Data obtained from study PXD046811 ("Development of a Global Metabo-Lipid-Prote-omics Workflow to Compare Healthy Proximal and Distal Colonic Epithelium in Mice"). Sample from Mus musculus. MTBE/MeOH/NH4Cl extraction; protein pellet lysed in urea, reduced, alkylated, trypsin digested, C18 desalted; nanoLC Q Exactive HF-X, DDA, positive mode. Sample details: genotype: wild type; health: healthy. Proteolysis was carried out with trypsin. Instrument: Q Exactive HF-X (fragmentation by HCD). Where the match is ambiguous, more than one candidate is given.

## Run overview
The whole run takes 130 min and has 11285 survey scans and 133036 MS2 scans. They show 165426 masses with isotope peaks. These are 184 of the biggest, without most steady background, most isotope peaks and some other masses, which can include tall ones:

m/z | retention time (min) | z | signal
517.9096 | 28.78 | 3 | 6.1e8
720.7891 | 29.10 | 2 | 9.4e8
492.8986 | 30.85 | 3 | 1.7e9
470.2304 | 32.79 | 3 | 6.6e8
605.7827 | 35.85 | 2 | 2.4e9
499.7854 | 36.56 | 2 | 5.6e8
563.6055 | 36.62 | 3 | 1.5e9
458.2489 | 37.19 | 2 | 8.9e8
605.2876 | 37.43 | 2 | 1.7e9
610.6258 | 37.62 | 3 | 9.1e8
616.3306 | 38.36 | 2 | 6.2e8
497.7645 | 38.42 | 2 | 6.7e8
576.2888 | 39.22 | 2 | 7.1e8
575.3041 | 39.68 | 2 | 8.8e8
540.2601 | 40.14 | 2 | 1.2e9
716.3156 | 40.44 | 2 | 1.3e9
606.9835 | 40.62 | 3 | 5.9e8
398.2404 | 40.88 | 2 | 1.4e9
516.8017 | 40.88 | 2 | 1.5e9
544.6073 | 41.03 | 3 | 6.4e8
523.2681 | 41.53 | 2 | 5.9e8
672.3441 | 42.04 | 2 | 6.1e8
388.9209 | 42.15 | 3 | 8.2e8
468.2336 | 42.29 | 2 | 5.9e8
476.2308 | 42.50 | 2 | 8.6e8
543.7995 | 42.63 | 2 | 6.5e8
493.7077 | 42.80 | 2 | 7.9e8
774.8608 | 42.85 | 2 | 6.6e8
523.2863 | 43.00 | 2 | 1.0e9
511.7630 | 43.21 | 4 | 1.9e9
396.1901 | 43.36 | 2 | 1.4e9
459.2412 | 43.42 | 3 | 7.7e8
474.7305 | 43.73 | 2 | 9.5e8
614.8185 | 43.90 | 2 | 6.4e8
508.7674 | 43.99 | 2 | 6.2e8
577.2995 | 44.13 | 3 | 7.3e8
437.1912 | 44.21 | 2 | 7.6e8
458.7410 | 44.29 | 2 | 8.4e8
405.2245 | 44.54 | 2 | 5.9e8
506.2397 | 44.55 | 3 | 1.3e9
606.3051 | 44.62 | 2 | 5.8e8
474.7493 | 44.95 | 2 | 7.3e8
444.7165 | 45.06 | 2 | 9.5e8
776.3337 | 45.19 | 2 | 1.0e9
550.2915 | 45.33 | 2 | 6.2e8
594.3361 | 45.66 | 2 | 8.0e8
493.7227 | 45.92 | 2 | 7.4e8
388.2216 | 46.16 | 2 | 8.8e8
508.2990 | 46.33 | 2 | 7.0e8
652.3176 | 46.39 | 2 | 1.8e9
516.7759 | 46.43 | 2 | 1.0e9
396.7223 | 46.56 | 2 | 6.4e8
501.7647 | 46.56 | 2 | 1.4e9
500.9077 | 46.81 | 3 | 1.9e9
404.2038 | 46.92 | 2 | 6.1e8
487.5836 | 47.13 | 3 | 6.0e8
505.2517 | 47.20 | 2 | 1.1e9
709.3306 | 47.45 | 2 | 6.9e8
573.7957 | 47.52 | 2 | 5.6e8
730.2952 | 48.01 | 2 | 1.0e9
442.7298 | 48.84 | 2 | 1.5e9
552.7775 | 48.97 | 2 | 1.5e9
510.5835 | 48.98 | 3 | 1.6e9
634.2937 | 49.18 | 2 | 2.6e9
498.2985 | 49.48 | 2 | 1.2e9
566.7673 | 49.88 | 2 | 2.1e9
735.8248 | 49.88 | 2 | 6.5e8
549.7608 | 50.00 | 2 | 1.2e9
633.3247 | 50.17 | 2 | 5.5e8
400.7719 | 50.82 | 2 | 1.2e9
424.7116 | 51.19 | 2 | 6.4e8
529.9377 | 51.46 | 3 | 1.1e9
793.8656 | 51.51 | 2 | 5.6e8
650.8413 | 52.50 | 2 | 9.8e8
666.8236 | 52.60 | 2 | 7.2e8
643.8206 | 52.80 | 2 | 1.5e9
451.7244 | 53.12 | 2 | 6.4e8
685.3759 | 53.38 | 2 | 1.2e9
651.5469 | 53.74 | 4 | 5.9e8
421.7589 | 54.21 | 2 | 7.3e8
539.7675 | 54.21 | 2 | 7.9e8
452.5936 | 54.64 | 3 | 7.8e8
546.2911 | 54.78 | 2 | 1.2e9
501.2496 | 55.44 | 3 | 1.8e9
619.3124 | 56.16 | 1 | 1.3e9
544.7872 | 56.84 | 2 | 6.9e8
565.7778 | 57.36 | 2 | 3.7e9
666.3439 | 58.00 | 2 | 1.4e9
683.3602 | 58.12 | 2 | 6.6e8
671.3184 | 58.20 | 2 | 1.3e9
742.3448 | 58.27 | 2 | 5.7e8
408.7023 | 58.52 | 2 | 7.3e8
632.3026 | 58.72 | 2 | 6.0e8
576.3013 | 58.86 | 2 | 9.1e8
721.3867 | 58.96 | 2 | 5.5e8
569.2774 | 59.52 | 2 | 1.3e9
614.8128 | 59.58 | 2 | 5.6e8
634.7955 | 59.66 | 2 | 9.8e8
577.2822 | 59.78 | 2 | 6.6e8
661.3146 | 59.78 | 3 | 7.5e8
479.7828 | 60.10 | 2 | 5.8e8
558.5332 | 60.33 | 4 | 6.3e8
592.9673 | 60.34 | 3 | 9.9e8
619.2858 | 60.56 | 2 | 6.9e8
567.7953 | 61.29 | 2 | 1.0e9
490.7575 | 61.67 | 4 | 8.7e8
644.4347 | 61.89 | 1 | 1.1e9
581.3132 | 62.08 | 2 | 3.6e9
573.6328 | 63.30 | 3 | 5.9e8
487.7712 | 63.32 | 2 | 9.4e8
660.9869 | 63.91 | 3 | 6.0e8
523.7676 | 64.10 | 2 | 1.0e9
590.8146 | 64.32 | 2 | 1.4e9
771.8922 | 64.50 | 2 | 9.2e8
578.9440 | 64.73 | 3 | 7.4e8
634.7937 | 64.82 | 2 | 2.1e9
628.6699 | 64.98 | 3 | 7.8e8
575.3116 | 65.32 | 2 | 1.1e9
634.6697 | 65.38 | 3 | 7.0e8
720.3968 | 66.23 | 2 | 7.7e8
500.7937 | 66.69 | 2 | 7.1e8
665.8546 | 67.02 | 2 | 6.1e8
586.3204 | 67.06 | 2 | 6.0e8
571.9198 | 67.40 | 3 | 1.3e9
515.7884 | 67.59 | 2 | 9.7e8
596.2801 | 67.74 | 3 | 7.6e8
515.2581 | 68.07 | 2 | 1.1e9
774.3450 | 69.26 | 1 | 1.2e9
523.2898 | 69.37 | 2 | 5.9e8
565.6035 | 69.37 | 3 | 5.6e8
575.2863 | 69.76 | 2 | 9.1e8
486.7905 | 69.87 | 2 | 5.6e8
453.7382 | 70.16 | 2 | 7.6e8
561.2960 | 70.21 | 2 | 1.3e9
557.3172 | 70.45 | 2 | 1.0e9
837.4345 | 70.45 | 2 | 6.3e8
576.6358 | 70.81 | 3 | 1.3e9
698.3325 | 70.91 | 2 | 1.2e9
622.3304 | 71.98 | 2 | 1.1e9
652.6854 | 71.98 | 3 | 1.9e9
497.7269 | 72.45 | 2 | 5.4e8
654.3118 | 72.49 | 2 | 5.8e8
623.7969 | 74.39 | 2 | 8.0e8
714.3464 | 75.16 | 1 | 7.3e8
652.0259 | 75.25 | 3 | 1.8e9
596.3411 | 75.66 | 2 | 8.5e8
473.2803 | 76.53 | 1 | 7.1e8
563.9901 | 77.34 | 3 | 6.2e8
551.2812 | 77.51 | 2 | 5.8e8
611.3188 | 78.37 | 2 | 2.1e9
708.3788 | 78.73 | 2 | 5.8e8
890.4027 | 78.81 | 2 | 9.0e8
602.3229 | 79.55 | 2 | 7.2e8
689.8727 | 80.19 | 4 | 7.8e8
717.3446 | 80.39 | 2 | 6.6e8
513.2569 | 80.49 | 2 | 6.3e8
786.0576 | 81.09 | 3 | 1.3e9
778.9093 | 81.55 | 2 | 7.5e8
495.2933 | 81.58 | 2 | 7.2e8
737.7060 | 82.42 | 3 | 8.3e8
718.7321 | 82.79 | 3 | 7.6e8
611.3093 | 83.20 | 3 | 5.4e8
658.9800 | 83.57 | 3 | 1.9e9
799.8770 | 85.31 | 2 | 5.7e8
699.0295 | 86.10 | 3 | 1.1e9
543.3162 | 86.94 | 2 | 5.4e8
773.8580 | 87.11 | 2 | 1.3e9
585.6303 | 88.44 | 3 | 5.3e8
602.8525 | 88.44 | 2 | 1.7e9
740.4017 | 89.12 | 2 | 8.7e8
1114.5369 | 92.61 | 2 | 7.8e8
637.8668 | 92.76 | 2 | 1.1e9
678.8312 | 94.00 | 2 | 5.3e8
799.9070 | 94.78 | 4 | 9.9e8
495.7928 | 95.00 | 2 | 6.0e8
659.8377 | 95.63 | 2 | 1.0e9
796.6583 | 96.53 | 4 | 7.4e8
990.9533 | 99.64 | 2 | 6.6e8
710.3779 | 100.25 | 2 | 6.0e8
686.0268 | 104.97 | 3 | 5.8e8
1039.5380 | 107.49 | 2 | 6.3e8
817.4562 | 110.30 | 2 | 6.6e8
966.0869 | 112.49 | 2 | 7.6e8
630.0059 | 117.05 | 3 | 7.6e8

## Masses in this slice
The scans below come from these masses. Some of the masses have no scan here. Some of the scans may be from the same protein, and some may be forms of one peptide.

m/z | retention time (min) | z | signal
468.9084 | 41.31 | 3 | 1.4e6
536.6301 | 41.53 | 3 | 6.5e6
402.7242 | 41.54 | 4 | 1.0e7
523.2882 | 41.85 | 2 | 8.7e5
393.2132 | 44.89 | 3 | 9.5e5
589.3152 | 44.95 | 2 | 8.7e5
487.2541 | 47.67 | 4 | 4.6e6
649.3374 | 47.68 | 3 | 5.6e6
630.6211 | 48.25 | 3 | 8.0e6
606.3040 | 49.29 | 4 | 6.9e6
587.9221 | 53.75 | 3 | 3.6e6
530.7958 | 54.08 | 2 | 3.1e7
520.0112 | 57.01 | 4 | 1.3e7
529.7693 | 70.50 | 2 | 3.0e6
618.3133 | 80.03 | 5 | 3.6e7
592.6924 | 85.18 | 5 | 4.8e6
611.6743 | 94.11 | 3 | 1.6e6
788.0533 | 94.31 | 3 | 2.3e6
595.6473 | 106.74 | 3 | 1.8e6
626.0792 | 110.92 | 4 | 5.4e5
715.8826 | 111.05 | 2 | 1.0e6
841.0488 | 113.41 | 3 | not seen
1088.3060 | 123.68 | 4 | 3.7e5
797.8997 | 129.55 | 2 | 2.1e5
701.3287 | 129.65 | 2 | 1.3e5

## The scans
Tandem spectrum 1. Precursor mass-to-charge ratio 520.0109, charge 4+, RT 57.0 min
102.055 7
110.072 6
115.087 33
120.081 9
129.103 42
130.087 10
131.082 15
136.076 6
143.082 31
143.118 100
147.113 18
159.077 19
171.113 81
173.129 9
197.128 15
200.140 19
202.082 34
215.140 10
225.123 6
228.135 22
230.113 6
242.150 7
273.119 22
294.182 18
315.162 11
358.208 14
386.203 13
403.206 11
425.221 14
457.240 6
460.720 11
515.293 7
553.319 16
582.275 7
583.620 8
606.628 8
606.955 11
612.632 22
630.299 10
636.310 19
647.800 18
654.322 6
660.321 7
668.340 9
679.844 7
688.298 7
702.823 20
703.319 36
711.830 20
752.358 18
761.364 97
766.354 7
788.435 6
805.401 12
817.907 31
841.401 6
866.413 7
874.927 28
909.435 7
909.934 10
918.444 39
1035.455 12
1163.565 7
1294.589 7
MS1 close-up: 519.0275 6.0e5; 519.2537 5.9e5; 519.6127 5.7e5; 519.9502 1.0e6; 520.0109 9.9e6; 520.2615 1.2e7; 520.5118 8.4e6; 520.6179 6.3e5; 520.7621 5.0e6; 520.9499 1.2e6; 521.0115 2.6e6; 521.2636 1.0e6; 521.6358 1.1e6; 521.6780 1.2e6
Annotation: 110.07 [immonium H]; 115.09 [int(AA-28)]; 120.08 [immonium F]; 129.10 [y1-18]; 130.09 [y1-17]; 131.08 [int(AS-28)]; 143.08 [int(AA)]; 143.12 [a2]; 147.11 [y1]; 159.08 [int(AS)]; 171.11 [b2]; 200.14 [int(NI-28)]; 202.08 [int(SN)]; 228.14 [int(NI)]; 230.11 [int(AAS)]; 242.15 [b3]; 273.12 [int(ASN)]; 294.18 [y2]; 386.20 [int(ASNI)]; 403.21 [y6(2+)]; 425.22 [y3]; 460.72 [y7(2+)]; 553.32 [y4]; 582.28 [y9(2+)]; 583.62 [y14(3+)]; 612.63 [y15(3+)]; 636.31 [y16(3+)]; 647.80 [y10(2+)]; 668.34 [y5]; 702.82 [y11-18(2+)]; 703.32 [y11-17(2+)]; 711.83 [y11(2+)]; 752.36 [y12-18(2+)]; 761.36 [y12(2+)]; 805.40 [y6]; 817.91 [y13(2+)]; 866.41 [y14-17(2+)]; 874.93 [y14(2+)]; 909.44 [y15-18(2+)]; 909.93 [y15-17(2+)]; 918.44 [y15(2+)]; 1035.46 [y8]; 1294.59 [y10]
Candidate sequences: {"VAASNIVQMKDDHDKMFK": 0.99}

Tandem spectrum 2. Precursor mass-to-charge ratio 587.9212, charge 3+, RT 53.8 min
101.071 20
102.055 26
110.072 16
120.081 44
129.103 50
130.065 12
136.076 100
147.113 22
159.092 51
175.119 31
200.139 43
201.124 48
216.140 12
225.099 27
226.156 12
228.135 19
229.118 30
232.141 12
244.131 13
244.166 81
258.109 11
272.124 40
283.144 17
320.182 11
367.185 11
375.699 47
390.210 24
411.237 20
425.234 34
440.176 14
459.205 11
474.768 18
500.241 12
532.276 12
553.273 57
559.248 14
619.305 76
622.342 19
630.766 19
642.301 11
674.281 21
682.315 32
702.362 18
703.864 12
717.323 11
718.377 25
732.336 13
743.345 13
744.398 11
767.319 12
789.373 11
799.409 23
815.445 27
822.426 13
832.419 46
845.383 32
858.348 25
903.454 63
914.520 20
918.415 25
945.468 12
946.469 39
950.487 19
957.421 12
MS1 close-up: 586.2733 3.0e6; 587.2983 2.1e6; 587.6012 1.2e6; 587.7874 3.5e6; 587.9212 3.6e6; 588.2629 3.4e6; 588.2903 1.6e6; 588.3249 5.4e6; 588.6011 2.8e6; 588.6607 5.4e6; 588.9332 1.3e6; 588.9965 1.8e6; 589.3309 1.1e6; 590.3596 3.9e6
Annotation: 102.06 [immonium E]; 110.07 [immonium H]; 159.09 [immonium W]; 175.12 [y1]; 201.12 [a2]; 229.12 [b2]; 232.14 [y2]; 500.24 [y4]; 630.77 [y11(2+)]; 674.28 [y12(2+)]; 767.32 [y13(2+)]; 858.35 [y7]; 957.42 [y8]
Candidate sequences: {"VEWSSDTVDNEHMGR": 0.99}
Another precursor seems to contribute: DGVANVSIEDR/2 at m/z 587.79, with 272.12 [b3]; 532.28 [y4]; 619.31 [y5]; 718.38 [y6]; 832.42 [y7]; 903.45 [y8]

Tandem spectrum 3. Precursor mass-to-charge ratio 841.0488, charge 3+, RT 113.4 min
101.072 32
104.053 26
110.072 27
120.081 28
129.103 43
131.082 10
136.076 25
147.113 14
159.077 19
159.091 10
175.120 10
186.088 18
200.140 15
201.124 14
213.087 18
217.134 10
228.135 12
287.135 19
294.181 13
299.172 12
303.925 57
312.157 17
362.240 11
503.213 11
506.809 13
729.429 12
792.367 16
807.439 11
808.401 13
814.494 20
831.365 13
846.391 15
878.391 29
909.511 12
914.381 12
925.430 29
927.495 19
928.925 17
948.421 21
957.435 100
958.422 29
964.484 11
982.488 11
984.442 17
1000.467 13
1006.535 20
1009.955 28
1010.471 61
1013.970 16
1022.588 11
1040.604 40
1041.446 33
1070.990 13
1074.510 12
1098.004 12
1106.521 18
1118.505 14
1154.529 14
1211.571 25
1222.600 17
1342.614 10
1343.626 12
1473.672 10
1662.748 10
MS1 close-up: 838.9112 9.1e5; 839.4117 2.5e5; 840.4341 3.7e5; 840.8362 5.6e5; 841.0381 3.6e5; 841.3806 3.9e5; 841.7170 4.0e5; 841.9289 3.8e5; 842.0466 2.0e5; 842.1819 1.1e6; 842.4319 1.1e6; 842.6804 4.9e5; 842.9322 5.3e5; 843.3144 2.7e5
Annotation: 101.07 [immonium Q]; 104.05 [immonium M]; 120.08 [immonium F]; 129.10 [y1-18]; 131.08 [a2]; 147.11 [y1]; 159.08 [b2]; 287.14 [b3]; 362.24 [y3]; 503.21 [b5]; 831.37 [y16(2+)]; 984.44 [y9]; 1009.96 [y19(2+)]; 1211.57 [y12]; 1342.61 [y13]; 1343.63 [y13 13C]; 1473.67 [y14]
Candidate sequences: {"TGQTDPFLGMMMGLGGGMDFDSKK": 0.90}
Another precursor seems to contribute: VKLQELESLIANLGTGDDM(+15.99)VTDQAFEDRLK/4 at m/z 841.93, with 807.44 [y6]; 1006.54 [y8]; 1040.60 [b9]; 1222.60 [y10]

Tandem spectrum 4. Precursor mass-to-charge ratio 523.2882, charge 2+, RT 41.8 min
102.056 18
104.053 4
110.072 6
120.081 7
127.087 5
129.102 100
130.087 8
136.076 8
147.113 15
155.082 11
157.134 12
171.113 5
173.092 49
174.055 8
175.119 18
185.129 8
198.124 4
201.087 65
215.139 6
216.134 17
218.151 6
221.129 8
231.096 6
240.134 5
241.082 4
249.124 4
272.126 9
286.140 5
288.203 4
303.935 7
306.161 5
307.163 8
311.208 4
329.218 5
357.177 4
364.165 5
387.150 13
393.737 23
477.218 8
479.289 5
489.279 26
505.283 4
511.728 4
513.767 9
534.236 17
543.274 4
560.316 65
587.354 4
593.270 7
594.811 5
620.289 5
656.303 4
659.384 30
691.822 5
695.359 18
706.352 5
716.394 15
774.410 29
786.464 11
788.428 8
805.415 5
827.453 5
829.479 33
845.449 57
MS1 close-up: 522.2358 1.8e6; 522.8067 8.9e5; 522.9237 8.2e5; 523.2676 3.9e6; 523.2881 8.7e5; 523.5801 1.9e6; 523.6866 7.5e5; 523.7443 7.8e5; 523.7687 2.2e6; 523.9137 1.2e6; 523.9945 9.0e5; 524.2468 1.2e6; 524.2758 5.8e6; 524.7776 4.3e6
Annotation: 102.06 [immonium E]; 129.10 [y1-18]; 130.09 [y1-17]; 147.11 [y1]; 218.15 [y2]; 240.13 [b2-18]; 659.38 [y6]; 788.43 [y7]
Candidate sequences: {"KEEDRVAAK": 0.70}
Another precursor seems to contribute: AEADVASLNR/2 at m/z 523.27, with 175.12 [y1]; 201.09 [b2]; 272.13 [b3]; 387.15 [b4]; 489.28 [y4]; 560.32 [y5]; 774.41 [y7]; 845.45 [y8]

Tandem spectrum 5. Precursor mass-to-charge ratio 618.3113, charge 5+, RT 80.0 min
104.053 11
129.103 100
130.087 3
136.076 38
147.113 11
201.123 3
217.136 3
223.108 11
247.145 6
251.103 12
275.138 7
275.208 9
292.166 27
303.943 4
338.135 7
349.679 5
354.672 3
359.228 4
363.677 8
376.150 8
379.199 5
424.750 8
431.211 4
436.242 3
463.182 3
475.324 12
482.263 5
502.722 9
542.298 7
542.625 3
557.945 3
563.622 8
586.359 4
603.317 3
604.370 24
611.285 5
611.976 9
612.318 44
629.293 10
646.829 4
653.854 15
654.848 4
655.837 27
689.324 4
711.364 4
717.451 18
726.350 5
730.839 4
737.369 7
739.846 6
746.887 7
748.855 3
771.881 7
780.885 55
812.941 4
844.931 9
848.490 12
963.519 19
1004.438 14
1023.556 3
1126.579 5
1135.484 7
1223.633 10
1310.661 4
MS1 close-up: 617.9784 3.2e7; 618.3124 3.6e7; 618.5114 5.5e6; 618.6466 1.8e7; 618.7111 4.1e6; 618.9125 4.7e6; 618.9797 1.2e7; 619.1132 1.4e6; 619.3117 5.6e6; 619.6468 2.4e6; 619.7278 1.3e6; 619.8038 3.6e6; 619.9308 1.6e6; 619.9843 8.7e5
Annotation: 436.24 [y11(3+)]; 653.85 [y11(2+)]; 689.32 [b13-18(2+)]; 711.36 [y12(2+)]; 739.85 [b14-18(2+)]; 746.89 [y13(2+)]; 748.86 [b14(2+)]; 1023.56 [y8]
Candidate sequences: {"KIAQNDHDLGDTSTVADPSVINHLFSHR": 0.60}
Another precursor seems to contribute: YKSYSPYDMLESIKK/3 at m/z 617.98, with 147.11 [y1]; 275.21 [y2]; 292.17 [b2]; 379.20 [b3]; 475.32 [y4]; 604.37 [y5]; 629.29 [b5]; 717.45 [y6]; 726.35 [b6]; 848.49 [y7]; 963.52 [y8]; 1004.44 [b8]; 1126.58 [y9]; 1135.48 [b9]; 1223.63 [y10]; 1310.66 [y11]

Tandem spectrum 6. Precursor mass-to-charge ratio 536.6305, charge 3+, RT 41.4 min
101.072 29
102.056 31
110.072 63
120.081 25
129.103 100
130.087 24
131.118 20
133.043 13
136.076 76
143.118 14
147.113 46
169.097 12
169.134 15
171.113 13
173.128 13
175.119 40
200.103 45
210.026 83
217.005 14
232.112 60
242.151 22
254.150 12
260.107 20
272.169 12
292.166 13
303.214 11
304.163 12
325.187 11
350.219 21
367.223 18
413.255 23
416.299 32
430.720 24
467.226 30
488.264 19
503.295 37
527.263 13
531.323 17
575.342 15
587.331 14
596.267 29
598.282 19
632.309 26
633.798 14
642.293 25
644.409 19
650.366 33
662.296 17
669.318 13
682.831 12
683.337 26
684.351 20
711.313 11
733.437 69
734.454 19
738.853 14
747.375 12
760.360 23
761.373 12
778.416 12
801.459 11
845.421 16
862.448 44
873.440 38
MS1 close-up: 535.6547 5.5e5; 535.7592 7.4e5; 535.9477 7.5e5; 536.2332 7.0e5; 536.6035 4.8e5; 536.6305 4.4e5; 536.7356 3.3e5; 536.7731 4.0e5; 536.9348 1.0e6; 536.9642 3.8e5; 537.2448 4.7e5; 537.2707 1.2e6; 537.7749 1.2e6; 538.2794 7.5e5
Annotation: 101.07 [immonium Q]; 110.07 [immonium H]; 129.10 [y1-18]; 130.09 [y1-17]; 133.04 [a1]; 136.08 [immonium Y]; 147.11 [y1]; 173.13 [y3(2+)]; 232.11 [a2]; 260.11 [b2]; 325.19 [int(PVQ)]; 367.22 [y7(2+)]; 488.26 [int(PGPHV)]; 587.33 [int(PGPHVV)]; 733.44 [y7]; 747.38 [b6]
Candidate sequences: {"C(+57.02)VYKPVQPGPHVVK": 0.90}

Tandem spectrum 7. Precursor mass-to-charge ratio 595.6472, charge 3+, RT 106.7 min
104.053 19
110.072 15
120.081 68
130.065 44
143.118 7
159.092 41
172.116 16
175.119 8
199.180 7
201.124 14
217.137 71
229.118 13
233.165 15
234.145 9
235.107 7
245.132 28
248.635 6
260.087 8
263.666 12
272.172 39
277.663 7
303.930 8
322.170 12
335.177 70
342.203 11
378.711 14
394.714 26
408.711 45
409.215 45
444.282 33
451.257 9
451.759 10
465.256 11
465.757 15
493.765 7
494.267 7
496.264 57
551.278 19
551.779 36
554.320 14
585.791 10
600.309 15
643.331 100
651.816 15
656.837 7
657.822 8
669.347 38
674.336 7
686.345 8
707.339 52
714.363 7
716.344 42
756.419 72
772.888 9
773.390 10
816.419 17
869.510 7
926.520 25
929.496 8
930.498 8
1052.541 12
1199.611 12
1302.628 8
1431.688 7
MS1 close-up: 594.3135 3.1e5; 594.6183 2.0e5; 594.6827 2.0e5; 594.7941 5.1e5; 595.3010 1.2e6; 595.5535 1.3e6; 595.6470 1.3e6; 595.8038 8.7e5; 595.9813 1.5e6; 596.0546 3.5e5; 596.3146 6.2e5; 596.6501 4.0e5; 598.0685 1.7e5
Annotation: 104.05 [immonium M]; 110.07 [immonium H]; 120.08 [immonium F]; 217.14 [a2]; 234.15 [y2]; 245.13 [b2]; 342.20 [int(LLD)]; 444.28 [y4]; 600.31 [y10(2+)]; 714.36 [y12(2+)]; 1052.54 [y9]; 1199.61 [y10]
Candidate sequences: {"MLLDIFDENLHPLSK": 0.99}

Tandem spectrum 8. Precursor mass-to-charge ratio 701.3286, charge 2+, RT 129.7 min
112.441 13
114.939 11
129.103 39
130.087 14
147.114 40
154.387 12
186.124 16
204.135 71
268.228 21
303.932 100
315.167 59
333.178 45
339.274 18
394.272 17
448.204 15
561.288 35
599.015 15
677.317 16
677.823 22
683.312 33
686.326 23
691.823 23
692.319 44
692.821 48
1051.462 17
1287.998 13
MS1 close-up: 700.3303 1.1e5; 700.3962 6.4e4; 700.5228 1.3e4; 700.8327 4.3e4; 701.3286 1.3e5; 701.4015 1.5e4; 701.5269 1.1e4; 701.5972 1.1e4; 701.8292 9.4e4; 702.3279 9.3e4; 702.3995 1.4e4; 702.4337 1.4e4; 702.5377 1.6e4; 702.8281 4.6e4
Annotation: none
Candidate sequences: no reliable match

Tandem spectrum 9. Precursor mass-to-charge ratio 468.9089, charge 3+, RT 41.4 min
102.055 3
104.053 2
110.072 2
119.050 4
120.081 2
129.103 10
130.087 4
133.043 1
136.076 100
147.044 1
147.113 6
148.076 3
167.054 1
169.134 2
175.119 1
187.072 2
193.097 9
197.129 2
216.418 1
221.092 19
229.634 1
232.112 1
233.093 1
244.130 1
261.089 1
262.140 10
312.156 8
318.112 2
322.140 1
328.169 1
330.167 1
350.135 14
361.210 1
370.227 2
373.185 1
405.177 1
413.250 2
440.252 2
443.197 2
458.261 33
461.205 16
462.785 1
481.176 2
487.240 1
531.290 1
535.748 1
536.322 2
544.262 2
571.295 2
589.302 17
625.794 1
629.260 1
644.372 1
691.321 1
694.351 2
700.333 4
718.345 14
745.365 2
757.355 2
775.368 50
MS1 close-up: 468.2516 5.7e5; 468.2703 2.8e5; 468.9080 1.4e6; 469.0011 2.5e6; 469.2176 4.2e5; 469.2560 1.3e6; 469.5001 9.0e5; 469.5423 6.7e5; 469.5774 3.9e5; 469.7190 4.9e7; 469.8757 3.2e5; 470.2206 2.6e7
Annotation: none
Candidate sequences: unidentified
Seems to contain ions of: YGEMPVDK/2 at m/z 469.72, with 147.11 [y1]; 221.09 [b2]; 262.14 [y2]; 350.14 [b3]; 361.21 [y3]; 458.26 [y4]; 481.18 [b4]; 589.30 [y5]; 718.35 [y6]; 775.37 [y7]

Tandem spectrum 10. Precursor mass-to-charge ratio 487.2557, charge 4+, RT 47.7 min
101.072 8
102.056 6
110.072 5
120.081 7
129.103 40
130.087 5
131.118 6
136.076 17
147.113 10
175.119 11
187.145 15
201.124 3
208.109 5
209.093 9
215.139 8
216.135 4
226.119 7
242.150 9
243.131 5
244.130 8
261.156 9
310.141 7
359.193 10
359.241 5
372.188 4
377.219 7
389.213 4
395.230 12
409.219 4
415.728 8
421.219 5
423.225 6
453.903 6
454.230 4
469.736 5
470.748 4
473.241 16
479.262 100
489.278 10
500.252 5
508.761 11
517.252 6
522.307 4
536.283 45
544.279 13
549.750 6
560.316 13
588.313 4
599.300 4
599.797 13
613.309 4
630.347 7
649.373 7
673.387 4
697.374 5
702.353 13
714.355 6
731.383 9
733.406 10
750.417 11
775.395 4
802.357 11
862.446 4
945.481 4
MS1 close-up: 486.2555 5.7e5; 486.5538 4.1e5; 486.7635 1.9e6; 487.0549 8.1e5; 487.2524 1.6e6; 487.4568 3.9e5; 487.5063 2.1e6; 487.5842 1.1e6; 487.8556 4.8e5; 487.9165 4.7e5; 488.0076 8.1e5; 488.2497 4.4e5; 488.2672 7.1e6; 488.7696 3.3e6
Annotation: 101.07 [immonium Q]; 175.12 [y1]; 216.14 [b2]; 359.24 [y3]; 415.73 [y7(2+)]; 544.28 [y15(3+)]; 588.31 [y5]; 599.30 [y11-17(2+)]; 599.80 [y11-17(2+) 13C]; 630.35 [b6]; 702.35 [y6]
Candidate sequences: {"SKVSDLTQAANKNNDALR via the M+1 peak": 0.90}

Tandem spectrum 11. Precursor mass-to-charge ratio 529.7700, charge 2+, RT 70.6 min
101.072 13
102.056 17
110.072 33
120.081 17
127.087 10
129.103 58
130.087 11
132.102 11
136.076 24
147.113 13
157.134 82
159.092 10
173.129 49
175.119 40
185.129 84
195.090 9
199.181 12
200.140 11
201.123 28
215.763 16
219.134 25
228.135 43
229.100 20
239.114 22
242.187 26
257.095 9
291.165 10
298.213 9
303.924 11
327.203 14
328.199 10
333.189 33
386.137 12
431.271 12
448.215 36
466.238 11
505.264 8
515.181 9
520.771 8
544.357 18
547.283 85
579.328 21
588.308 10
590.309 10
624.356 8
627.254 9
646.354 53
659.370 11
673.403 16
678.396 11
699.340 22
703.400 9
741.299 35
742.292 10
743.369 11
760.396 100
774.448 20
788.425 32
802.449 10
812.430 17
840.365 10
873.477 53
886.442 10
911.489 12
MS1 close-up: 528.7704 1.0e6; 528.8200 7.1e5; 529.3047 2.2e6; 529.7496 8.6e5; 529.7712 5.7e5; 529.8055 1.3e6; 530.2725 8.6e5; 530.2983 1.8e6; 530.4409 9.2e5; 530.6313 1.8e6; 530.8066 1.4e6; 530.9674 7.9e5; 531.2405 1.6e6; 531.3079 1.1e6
Annotation: 101.07 [immonium Q]; 102.06 [immonium E]; 175.12 [y1]; 229.10 [a2]; 257.10 [b2]; 328.20 [y5-18(2+)]; 386.14 [b3]; 431.27 [y3]; 515.18 [b4]; 520.77 [p-18(2+)]; 544.36 [y4]; 673.40 [y5]; 802.45 [y6]
Candidate sequences: {"C(+39.99)LEELQKR": 0.40}

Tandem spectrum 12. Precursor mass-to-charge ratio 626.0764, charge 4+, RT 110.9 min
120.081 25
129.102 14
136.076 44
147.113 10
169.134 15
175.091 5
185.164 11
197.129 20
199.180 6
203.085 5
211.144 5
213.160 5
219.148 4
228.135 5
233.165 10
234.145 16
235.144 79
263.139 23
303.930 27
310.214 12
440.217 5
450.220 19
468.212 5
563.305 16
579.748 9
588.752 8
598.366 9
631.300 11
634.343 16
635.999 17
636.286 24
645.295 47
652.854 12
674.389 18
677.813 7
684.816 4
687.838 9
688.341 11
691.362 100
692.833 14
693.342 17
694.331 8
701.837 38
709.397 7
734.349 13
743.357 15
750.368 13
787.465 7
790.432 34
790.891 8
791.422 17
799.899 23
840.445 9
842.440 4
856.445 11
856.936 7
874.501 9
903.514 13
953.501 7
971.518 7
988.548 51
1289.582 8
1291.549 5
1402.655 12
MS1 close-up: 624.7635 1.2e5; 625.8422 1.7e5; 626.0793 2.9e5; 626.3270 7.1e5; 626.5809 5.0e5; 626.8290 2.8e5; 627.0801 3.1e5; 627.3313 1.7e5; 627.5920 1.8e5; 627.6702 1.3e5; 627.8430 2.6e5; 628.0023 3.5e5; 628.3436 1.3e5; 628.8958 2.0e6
Annotation: 120.08 [immonium F]; 129.10 [y1-18]; 147.11 [y1]; 169.13 [int(PV-28)]; 175.09 [a2]; 185.16 [int(VL-28)]; 197.13 [int(PV)]; 203.09 [b2]; 211.14 [int(IP)]; 213.16 [int(VL)]; 228.14 [int(VGA)]; 234.15 [y2]; 310.21 [int(IPV)]; 450.22 [y4]; 563.31 [y5]; 579.75 [b10-18(2+)]; 588.75 [b10(2+)]; 634.34 [y6]; 636.29 [b11-18(2+)]; 645.30 [b11(2+)]; 691.36 [y7]; 692.83 [b12-18(2+)]; 701.84 [b12(2+)]; 750.37 [b13(2+)]; 787.47 [y15(2+)]; 790.43 [y8]; 790.89 [b14-18(2+)]; 799.90 [b14(2+)]; 856.45 [b15(2+)]; 903.51 [y9]; 1289.58 [b11]
Candidate sequences: {"AMESHKDEFTIIPVLVGALSESK": 0.90}

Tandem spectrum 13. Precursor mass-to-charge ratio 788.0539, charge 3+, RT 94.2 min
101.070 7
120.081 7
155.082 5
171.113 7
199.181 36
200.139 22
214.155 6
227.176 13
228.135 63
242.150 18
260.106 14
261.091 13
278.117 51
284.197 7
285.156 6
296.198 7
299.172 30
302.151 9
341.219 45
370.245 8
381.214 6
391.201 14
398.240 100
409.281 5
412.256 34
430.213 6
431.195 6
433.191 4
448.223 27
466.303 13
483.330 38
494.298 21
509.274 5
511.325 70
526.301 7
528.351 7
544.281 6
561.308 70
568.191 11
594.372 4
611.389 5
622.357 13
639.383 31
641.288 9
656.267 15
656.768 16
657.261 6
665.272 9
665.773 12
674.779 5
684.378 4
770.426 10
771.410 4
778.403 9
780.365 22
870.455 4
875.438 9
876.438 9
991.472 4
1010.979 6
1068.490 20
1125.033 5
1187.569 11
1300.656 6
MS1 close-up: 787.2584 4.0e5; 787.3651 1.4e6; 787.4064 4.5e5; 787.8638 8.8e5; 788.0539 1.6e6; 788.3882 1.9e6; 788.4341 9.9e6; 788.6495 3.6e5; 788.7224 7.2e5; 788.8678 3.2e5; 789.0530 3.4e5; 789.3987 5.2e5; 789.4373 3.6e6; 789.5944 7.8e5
Annotation: 120.08 [immonium F]; 199.18 [a2]; 227.18 [b2]; 391.20 [y6-18(2+)]; 870.46 [y7]; 1010.98 [y17(2+)]; 1068.49 [y18(2+)]; 1125.03 [y19(2+)]; 1187.57 [y10]; 1300.66 [y11]
Candidate sequences: {"ILDSSC(+57.02)C(+57.02)LLITTDAFYRGEK": 0.90}

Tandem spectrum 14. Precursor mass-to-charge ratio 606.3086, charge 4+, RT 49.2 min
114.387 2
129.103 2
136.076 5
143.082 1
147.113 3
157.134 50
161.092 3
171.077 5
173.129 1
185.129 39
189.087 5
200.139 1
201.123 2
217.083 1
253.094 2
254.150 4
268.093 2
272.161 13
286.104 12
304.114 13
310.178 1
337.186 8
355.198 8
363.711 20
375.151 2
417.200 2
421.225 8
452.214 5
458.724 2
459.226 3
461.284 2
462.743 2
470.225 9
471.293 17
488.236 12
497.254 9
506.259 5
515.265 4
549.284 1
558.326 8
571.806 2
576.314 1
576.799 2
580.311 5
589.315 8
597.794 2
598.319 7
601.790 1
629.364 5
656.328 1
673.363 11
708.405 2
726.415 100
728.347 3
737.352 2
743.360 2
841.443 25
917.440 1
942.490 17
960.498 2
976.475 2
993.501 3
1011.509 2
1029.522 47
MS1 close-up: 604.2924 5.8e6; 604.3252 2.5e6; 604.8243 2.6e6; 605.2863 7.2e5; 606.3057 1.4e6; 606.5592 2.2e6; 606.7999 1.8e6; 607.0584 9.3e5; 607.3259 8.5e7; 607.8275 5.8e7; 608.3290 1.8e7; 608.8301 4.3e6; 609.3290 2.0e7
Annotation: 136.08 [immonium Y]; 254.15 [b3-18]; 272.16 [b3]; 337.19 [y6(2+)]; 461.28 [y4]; 576.31 [y5]; 673.36 [y6]; 728.35 [b14-18(2+)]; 737.35 [b14(2+)]
Candidate sequences: {"ATVHDNKDGTYAVTYIPDKTGR": 0.60}

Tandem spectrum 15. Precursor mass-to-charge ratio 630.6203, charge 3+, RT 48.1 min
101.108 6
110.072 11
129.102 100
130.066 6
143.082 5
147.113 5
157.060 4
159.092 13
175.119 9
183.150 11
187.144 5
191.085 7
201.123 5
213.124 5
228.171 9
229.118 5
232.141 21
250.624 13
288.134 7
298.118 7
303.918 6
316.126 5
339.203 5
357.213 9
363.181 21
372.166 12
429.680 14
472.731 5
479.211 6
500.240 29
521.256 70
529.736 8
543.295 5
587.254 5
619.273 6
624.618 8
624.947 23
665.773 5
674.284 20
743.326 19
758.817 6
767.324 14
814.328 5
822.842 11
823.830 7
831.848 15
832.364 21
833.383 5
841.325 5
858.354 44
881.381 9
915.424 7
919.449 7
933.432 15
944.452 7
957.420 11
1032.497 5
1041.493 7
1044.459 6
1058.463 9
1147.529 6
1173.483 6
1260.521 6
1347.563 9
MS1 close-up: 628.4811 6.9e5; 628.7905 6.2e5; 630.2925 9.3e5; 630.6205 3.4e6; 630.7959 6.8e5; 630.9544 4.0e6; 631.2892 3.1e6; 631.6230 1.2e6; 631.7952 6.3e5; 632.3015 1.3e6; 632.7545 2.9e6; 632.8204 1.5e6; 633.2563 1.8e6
Relative to scan 2, the neutral mass is about 128.10 Da heavier. Shared peaks include scan 2's y1, y2, y4, y7, y8, y12(2+) and y13(2+). Shifted by that mass: that scan's b2 to 357.21 (b3 here).
Annotation: 101.11 [a1]; 110.07 [immonium H]; 159.09 [immonium W]; 175.12 [y1]; 201.12 [int(TV)]; 228.17 [b2]; 229.12 [int(VE)]; 232.14 [y2]; 250.62 [y4(2+)]; 339.20 [b3-18]; 357.21 [b3]; 363.18 [y3]; 372.17 [y6(2+)]; 429.68 [y7(2+)]; 479.21 [y8(2+)]; 500.24 [y4]; 529.74 [y9(2+)]; 543.30 [b4]; 587.25 [y10(2+)]; 624.62 [p-18(3+)]; 624.95 [p-17(3+)]; 665.77 [y12-17(2+)]; 674.28 [y12(2+)]; 743.33 [y6]; 758.82 [y13-17(2+)]; 767.32 [y13(2+)]; 822.84 [y14-18(2+)]; 831.85 [y14(2+)]; 841.33 [y7-17]; 858.35 [y7]; 881.38 [y15(2+)]; 915.42 [b8-18]; 933.43 [b8]; 957.42 [y8]; 1032.50 [b9]; 1058.46 [y9]; 1147.53 [b10]; 1260.52 [y11]; 1347.56 [y12]
Candidate sequences: {"KVEWSSDTVDNEHMGR": 0.99}

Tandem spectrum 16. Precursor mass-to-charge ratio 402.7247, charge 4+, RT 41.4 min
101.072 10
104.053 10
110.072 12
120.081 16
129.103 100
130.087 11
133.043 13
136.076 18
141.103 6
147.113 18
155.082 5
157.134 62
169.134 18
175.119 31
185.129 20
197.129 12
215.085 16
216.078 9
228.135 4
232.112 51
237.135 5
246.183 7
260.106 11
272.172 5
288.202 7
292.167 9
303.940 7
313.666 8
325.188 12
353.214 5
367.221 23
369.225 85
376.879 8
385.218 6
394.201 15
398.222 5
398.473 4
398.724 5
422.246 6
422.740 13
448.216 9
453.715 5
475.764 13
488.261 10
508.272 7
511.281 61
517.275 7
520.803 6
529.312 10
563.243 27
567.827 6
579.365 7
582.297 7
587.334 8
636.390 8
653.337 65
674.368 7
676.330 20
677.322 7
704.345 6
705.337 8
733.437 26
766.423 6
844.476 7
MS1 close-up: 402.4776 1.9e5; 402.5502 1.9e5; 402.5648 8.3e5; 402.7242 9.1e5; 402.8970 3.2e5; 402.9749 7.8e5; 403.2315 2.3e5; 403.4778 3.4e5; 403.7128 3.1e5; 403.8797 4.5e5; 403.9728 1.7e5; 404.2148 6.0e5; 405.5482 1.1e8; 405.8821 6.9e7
The same neutral mass as scan 6, at another charge and at about the same time. Recurring here: that scan's b2, y1, y7 and y7(2+).
Annotation: 101.07 [immonium Q]; 110.07 [immonium H]; 129.10 [y1-18]; 130.09 [y1-17]; 133.04 [a1]; 136.08 [immonium Y]; 147.11 [y1]; 232.11 [a2]; 246.18 [y2]; 260.11 [b2]; 325.19 [int(PVQ)]; 353.21 [y10(3+)]; 367.22 [y7(2+)]; 398.22 [p-18(4+)]; 398.47 [p-17(4+)]; 398.72 [p-17(4+) 13C]; 422.74 [y8-17(2+)]; 488.26 [int(PGPHV)]; 520.80 [y10-17(2+)]; 529.31 [y10(2+)]; 579.37 [y5]; 587.33 [int(PGPHVV)]; 636.39 [y6]; 733.44 [y7]; 844.48 [y8-17]
Candidate sequences: {"C(+57.02)VYKPVQPGPHVVK": 0.99}

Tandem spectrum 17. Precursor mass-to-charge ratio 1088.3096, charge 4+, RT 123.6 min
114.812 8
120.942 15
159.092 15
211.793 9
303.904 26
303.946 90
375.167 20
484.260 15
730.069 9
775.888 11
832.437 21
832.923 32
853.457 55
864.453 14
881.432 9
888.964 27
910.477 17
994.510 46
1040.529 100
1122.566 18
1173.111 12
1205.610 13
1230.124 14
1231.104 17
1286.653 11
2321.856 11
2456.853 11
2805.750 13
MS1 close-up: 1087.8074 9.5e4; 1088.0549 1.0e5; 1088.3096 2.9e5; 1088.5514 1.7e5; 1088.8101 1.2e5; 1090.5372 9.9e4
Annotation: 159.09 [immonium W]; 375.17 [int(PYN)]; 484.26 [int(IPIC(+57.02))]; 832.44 [b13(2+)]; 853.46 [y15(2+)]; 864.45 [y8]; 881.43 [b7]; 888.96 [b14(2+)]; 910.48 [y16(2+)]; 994.51 [b8]; 1040.53 [y18(2+)]; 1230.12 [y21(2+)]; 1286.65 [y22(2+)]
Candidate sequences: {"YRGNIYNIPIC(+57.02)LWLLDTYPYNPPIC(+57.02)FVKPTSSMTIK via the M+2 peak": 0.90}

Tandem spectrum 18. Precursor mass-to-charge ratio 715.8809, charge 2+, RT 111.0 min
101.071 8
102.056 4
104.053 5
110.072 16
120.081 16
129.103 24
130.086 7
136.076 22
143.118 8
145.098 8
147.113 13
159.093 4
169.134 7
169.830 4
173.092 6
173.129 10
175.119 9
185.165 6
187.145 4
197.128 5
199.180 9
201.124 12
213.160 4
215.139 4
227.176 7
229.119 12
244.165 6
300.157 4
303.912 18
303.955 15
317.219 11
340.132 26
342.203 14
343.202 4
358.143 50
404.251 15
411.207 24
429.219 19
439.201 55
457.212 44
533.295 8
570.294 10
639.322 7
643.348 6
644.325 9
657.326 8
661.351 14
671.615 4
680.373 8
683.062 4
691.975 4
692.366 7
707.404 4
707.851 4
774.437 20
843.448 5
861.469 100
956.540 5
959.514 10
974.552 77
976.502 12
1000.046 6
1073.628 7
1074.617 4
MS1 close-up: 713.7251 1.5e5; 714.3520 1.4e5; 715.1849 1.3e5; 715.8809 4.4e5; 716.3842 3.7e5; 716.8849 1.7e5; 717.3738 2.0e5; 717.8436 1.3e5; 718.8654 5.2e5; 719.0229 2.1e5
Annotation: 101.07 [immonium Q]; 102.06 [immonium E]; 129.10 [y1-18]; 130.09 [y1-17]; 147.11 [y1]; 173.13 [int(TV-28)]; 185.17 [int(VL-28)]; 187.15 [int(LT-28)]; 197.13 [int(LT-18)]; 201.12 [int(TV)]; 213.16 [int(VL)]; 215.14 [int(LT)]; 317.22 [y3]; 340.13 [b3-18]; 358.14 [b3]; 404.25 [y4]; 429.22 [a4]; 439.20 [b4-18]; 457.21 [b4]; 533.30 [y5]; 570.29 [b5]; 639.32 [b6-18]; 644.33 [y6-17]; 657.33 [b6]; 661.35 [y6]; 774.44 [y7]; 861.47 [y8]; 956.54 [y9-18]; 974.55 [y9]; 1073.63 [y10]
Candidate sequences: {"C(+39.99)LTVLSLQESGLK": 0.70}

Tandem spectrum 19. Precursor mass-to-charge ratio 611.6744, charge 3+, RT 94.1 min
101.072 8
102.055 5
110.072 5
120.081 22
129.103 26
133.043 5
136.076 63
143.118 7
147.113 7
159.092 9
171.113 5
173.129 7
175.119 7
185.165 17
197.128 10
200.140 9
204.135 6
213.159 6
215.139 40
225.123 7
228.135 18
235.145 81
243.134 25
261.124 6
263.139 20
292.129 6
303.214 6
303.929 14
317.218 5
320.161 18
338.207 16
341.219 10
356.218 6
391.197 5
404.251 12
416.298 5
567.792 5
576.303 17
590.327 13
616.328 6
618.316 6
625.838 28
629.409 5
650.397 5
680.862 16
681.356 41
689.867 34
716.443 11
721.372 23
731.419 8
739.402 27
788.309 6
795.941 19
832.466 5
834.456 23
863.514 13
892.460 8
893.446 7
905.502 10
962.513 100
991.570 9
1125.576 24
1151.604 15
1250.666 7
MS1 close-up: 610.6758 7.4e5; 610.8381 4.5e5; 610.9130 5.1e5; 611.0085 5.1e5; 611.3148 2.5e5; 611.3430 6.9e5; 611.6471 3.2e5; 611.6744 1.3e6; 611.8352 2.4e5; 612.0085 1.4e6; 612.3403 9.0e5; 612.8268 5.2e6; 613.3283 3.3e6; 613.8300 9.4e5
Annotation: 101.07 [immonium Q]; 102.06 [a1]; 120.08 [immonium F]; 129.10 [y1-18]; 133.04 [immonium C(cam)]; 147.11 [y1]; 200.14 [y3-17(2+)]; 215.14 [a2]; 225.12 [b2-18]; 243.13 [b2]; 303.21 [y2]; 338.21 [b3-18]; 341.22 [int(LVQ)]; 356.22 [b3]; 416.30 [y3]; 567.79 [y9-17(2+)]; 576.30 [y9(2+)]; 625.84 [y10(2+)]; 629.41 [y5]; 680.86 [y11-18(2+)]; 681.36 [y11-17(2+)]; 689.87 [y11(2+)]; 716.44 [y6]; 739.40 [y12(2+)]; 795.94 [y13(2+)]; 863.51 [y7]; 991.57 [y8]; 1151.60 [y9]; 1250.67 [y10]
Candidate sequences: {"ELLVQVC(+57.02)QFSNVLRK": 0.99}

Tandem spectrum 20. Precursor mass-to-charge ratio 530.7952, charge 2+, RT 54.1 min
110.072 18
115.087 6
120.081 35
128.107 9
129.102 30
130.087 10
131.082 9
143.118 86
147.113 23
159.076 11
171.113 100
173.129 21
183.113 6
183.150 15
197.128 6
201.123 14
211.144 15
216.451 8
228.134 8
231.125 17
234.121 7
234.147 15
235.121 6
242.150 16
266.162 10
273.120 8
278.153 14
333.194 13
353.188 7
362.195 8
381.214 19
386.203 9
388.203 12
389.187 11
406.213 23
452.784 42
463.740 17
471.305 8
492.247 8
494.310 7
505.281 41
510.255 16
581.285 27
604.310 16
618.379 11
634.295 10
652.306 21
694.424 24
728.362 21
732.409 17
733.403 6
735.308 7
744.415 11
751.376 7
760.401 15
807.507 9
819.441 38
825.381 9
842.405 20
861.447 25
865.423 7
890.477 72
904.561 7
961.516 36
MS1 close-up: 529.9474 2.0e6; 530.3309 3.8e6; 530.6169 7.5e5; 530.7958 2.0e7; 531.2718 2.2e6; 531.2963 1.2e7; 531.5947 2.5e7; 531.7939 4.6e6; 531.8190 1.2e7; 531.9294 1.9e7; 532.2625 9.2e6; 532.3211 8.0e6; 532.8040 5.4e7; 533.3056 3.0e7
Compared with scan 1, this peptide measures about 1016.44 Da lighter. Recurring here: that scan's b2, b3 and y1. Moved by the same mass: scan 1's y10 to 278.15 (y2 here).
Annotation: 129.10 [y1-18]; 130.09 [y1-17]; 131.08 [int(AS-28)]; 143.12 [a2]; 147.11 [y1]; 159.08 [int(AS)]; 171.11 [b2]; 228.13 [int(NI)]; 242.15 [b3]; 273.12 [int(ASN)]; 278.15 [y2]; 386.20 [int(ASNI)]; 388.20 [y3-18]; 389.19 [y3-17]; 406.21 [y3]; 505.28 [y4]; 732.41 [y6]; 819.44 [y7]; 890.48 [y8]; 961.52 [y9]
Candidate sequences: {"VAASNIVQMK": 0.99}
Another precursor seems to contribute: KHPDSSVNFAEFSK/3 at m/z 531.59, with 234.15 [y2]; 266.16 [b2]; 381.21 [y3]; 510.26 [y4]; 652.31 [b6]; 728.36 [y6]; 751.38 [b7]; 842.41 [y7]; 865.42 [b8]

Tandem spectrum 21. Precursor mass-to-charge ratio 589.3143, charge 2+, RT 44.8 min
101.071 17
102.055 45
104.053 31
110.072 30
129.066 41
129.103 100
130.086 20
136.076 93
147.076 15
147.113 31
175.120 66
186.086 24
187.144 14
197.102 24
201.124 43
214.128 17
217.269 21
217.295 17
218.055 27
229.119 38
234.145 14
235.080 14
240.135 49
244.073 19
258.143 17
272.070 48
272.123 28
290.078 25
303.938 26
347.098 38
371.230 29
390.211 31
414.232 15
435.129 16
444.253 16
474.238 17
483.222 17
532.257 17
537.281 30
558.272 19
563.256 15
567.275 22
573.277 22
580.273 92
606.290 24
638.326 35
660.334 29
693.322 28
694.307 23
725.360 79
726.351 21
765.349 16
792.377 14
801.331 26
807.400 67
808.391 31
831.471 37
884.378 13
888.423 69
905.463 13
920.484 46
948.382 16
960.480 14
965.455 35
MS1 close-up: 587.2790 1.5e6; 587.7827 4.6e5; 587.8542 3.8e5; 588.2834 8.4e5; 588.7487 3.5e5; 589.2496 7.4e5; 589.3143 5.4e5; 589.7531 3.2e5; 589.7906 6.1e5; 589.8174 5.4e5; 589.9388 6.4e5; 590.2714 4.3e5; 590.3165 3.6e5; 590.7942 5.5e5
Annotation: 102.06 [a1]; 175.12 [y1]; 240.14 [b2-18]; 258.14 [b2]; 371.23 [b3]; 444.25 [y4]; 660.33 [y6]; 807.40 [y7]; 920.48 [y8]
Candidate sequences: {"EKIFSEATPR": 0.99}

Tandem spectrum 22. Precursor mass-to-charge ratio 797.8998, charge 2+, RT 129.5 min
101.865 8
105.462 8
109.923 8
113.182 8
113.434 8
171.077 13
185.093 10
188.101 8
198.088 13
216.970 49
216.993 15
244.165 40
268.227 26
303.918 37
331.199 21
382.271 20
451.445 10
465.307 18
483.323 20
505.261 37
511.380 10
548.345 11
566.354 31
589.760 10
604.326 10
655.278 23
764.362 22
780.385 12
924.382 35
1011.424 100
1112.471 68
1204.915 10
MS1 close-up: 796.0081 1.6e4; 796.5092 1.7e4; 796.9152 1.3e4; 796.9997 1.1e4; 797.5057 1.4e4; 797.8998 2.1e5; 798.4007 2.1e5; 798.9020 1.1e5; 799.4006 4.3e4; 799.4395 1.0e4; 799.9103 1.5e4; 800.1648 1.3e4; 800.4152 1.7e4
Annotation: 185.09 [int(SP)]; 244.17 [y2]; 268.23 [b1]; 331.20 [y3]; 382.27 [b2]; 465.31 [b3-18]; 483.32 [b3]; 505.26 [y5]; 566.35 [b4-18]; 604.33 [y6]; 655.28 [y12-18(2+)]; 764.36 [y7]; 924.38 [y8]; 1011.42 [y9]; 1112.47 [y10]
Candidate sequences: {"(+210.20)-GNTTSC(+57.02)C(+57.02)VSSSPK": 0.90}

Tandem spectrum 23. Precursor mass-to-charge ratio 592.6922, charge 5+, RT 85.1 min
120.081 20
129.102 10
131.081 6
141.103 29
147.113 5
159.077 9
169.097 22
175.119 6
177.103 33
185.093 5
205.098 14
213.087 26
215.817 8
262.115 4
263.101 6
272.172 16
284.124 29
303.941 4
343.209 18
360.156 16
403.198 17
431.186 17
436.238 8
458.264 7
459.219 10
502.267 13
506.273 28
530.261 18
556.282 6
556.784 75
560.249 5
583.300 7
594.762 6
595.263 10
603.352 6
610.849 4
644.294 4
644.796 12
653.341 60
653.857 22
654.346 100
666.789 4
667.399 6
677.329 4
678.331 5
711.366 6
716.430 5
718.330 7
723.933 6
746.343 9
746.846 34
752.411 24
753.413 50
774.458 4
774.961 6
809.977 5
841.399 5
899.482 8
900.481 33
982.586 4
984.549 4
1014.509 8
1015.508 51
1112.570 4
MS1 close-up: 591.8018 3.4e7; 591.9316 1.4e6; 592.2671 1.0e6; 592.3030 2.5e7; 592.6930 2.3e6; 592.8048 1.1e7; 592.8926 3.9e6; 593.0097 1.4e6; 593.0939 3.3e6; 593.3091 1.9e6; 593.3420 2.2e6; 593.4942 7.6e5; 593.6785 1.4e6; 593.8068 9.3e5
Annotation: 120.08 [immonium F]; 175.12 [y1]; 436.24 [y11(3+)]; 653.86 [y11(2+)]; 711.37 [y12(2+)]
Candidate sequences: {"IAQNDHDLGDTSTVADPSVINHLFSHR": 0.60}
Another precursor seems to contribute: APDFVFYAPR/2 at m/z 591.80, with 169.10 [b2]; 272.17 [y2]; 284.12 [b3]; 343.21 [y3]; 506.27 [y4]; 530.26 [b5]; 653.34 [y5]; 677.33 [b6]; 752.41 [y6]; 899.48 [y7]; 1014.51 [y8]

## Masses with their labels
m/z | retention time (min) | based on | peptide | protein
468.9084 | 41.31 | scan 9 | unassigned | -
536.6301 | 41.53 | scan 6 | C(+57.02)VYKPVQPGPHVVK | Flnb
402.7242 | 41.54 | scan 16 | C(+57.02)VYKPVQPGPHVVK | Flnb
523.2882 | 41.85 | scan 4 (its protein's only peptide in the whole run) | KEEDRVAAK (uncertain) | Pde6b, if the peptide is right (rests on one peptide)
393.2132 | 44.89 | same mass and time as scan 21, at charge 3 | EKIFSEATPR | Sirt2
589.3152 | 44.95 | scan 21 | EKIFSEATPR | Sirt2
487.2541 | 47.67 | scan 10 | SKVSDLTQAANKNNDALR via the M+1 peak | Des
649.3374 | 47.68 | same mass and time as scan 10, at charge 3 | SKVSDLTQAANKNNDALR via the M+1 peak | Des
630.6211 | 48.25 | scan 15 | KVEWSSDTVDNEHMGR | Ppp1r11
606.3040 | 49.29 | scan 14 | ATVHDNKDGTYAVTYIPDKTGR (uncertain) | Flnb, if the peptide is right
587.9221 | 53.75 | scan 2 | VEWSSDTVDNEHMGR | Ppp1r11
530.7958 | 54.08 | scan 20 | VAASNIVQMK | Psmb2
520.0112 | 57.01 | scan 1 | VAASNIVQMKDDHDKMFK | Psmb2
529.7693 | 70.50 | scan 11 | C(+39.99)LEELQKR (only a guess) | Psmb2, if the peptide is right
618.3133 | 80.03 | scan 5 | KIAQNDHDLGDTSTVADPSVINHLFSHR (uncertain) | Acss2, if the peptide is right
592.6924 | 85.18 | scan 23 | IAQNDHDLGDTSTVADPSVINHLFSHR (uncertain) | Acss2, if the peptide is right
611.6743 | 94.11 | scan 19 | ELLVQVC(+57.02)QFSNVLRK | Acss2
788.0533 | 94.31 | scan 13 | ILDSSC(+57.02)C(+57.02)LLITTDAFYRGEK | Acss2
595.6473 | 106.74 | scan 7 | MLLDIFDENLHPLSK | Ccny
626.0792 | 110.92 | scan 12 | AMESHKDEFTIIPVLVGALSESK | Memo1
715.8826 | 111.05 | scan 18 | C(+39.99)LTVLSLQESGLK (uncertain) | Flnb, if the peptide is right
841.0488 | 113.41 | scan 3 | TGQTDPFLGMMMGLGGGMDFDSKK | Sirt2
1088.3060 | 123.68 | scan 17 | YRGNIYNIPIC(+57.02)LWLLDTYPYNPPIC(+57.02)FVKPTSSMTIK via the M+2 peak | Tsg101
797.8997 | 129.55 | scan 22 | (+210.20)-GNTTSC(+57.02)C(+57.02)VSSSPK | Ccny
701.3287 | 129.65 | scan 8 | unassigned | -

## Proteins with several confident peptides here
- Scans 1 and 20: 2 peptides of Proteasome subunit beta type-2 (Psmb2, Q9R1P3). These scans cover residues 20-37 of its 201 residues. Scan 11 may belong here too.
- Scans 2 and 15: 2 peptides of E3 ubiquitin-protein ligase PPP1R11 (Ppp1r11, A5A4Y9). These scans cover residues 45-60 of its 131 residues.
- Scans 3 and 21: 2 peptides of NAD-dependent protein deacetylase sirtuin-2 (Sirt2, Q8VDQ8). These scans cover residues 211-220 and 290-313 of its 389 residues.
- Scans 7 and 22: 2 peptides of Cyclin-Y (Ccny, Q8BGU5). These scans cover residues 2-14 and 140-154 of its 341 residues.
- Scans 13 and 19: 2 peptides of Acetyl-coenzyme A synthetase, cytoplasmic (Acss2, Q9QXG4). These scans cover residues 140-154 and 203-222 of its 701 residues. Scans 5 and 23 may belong here too.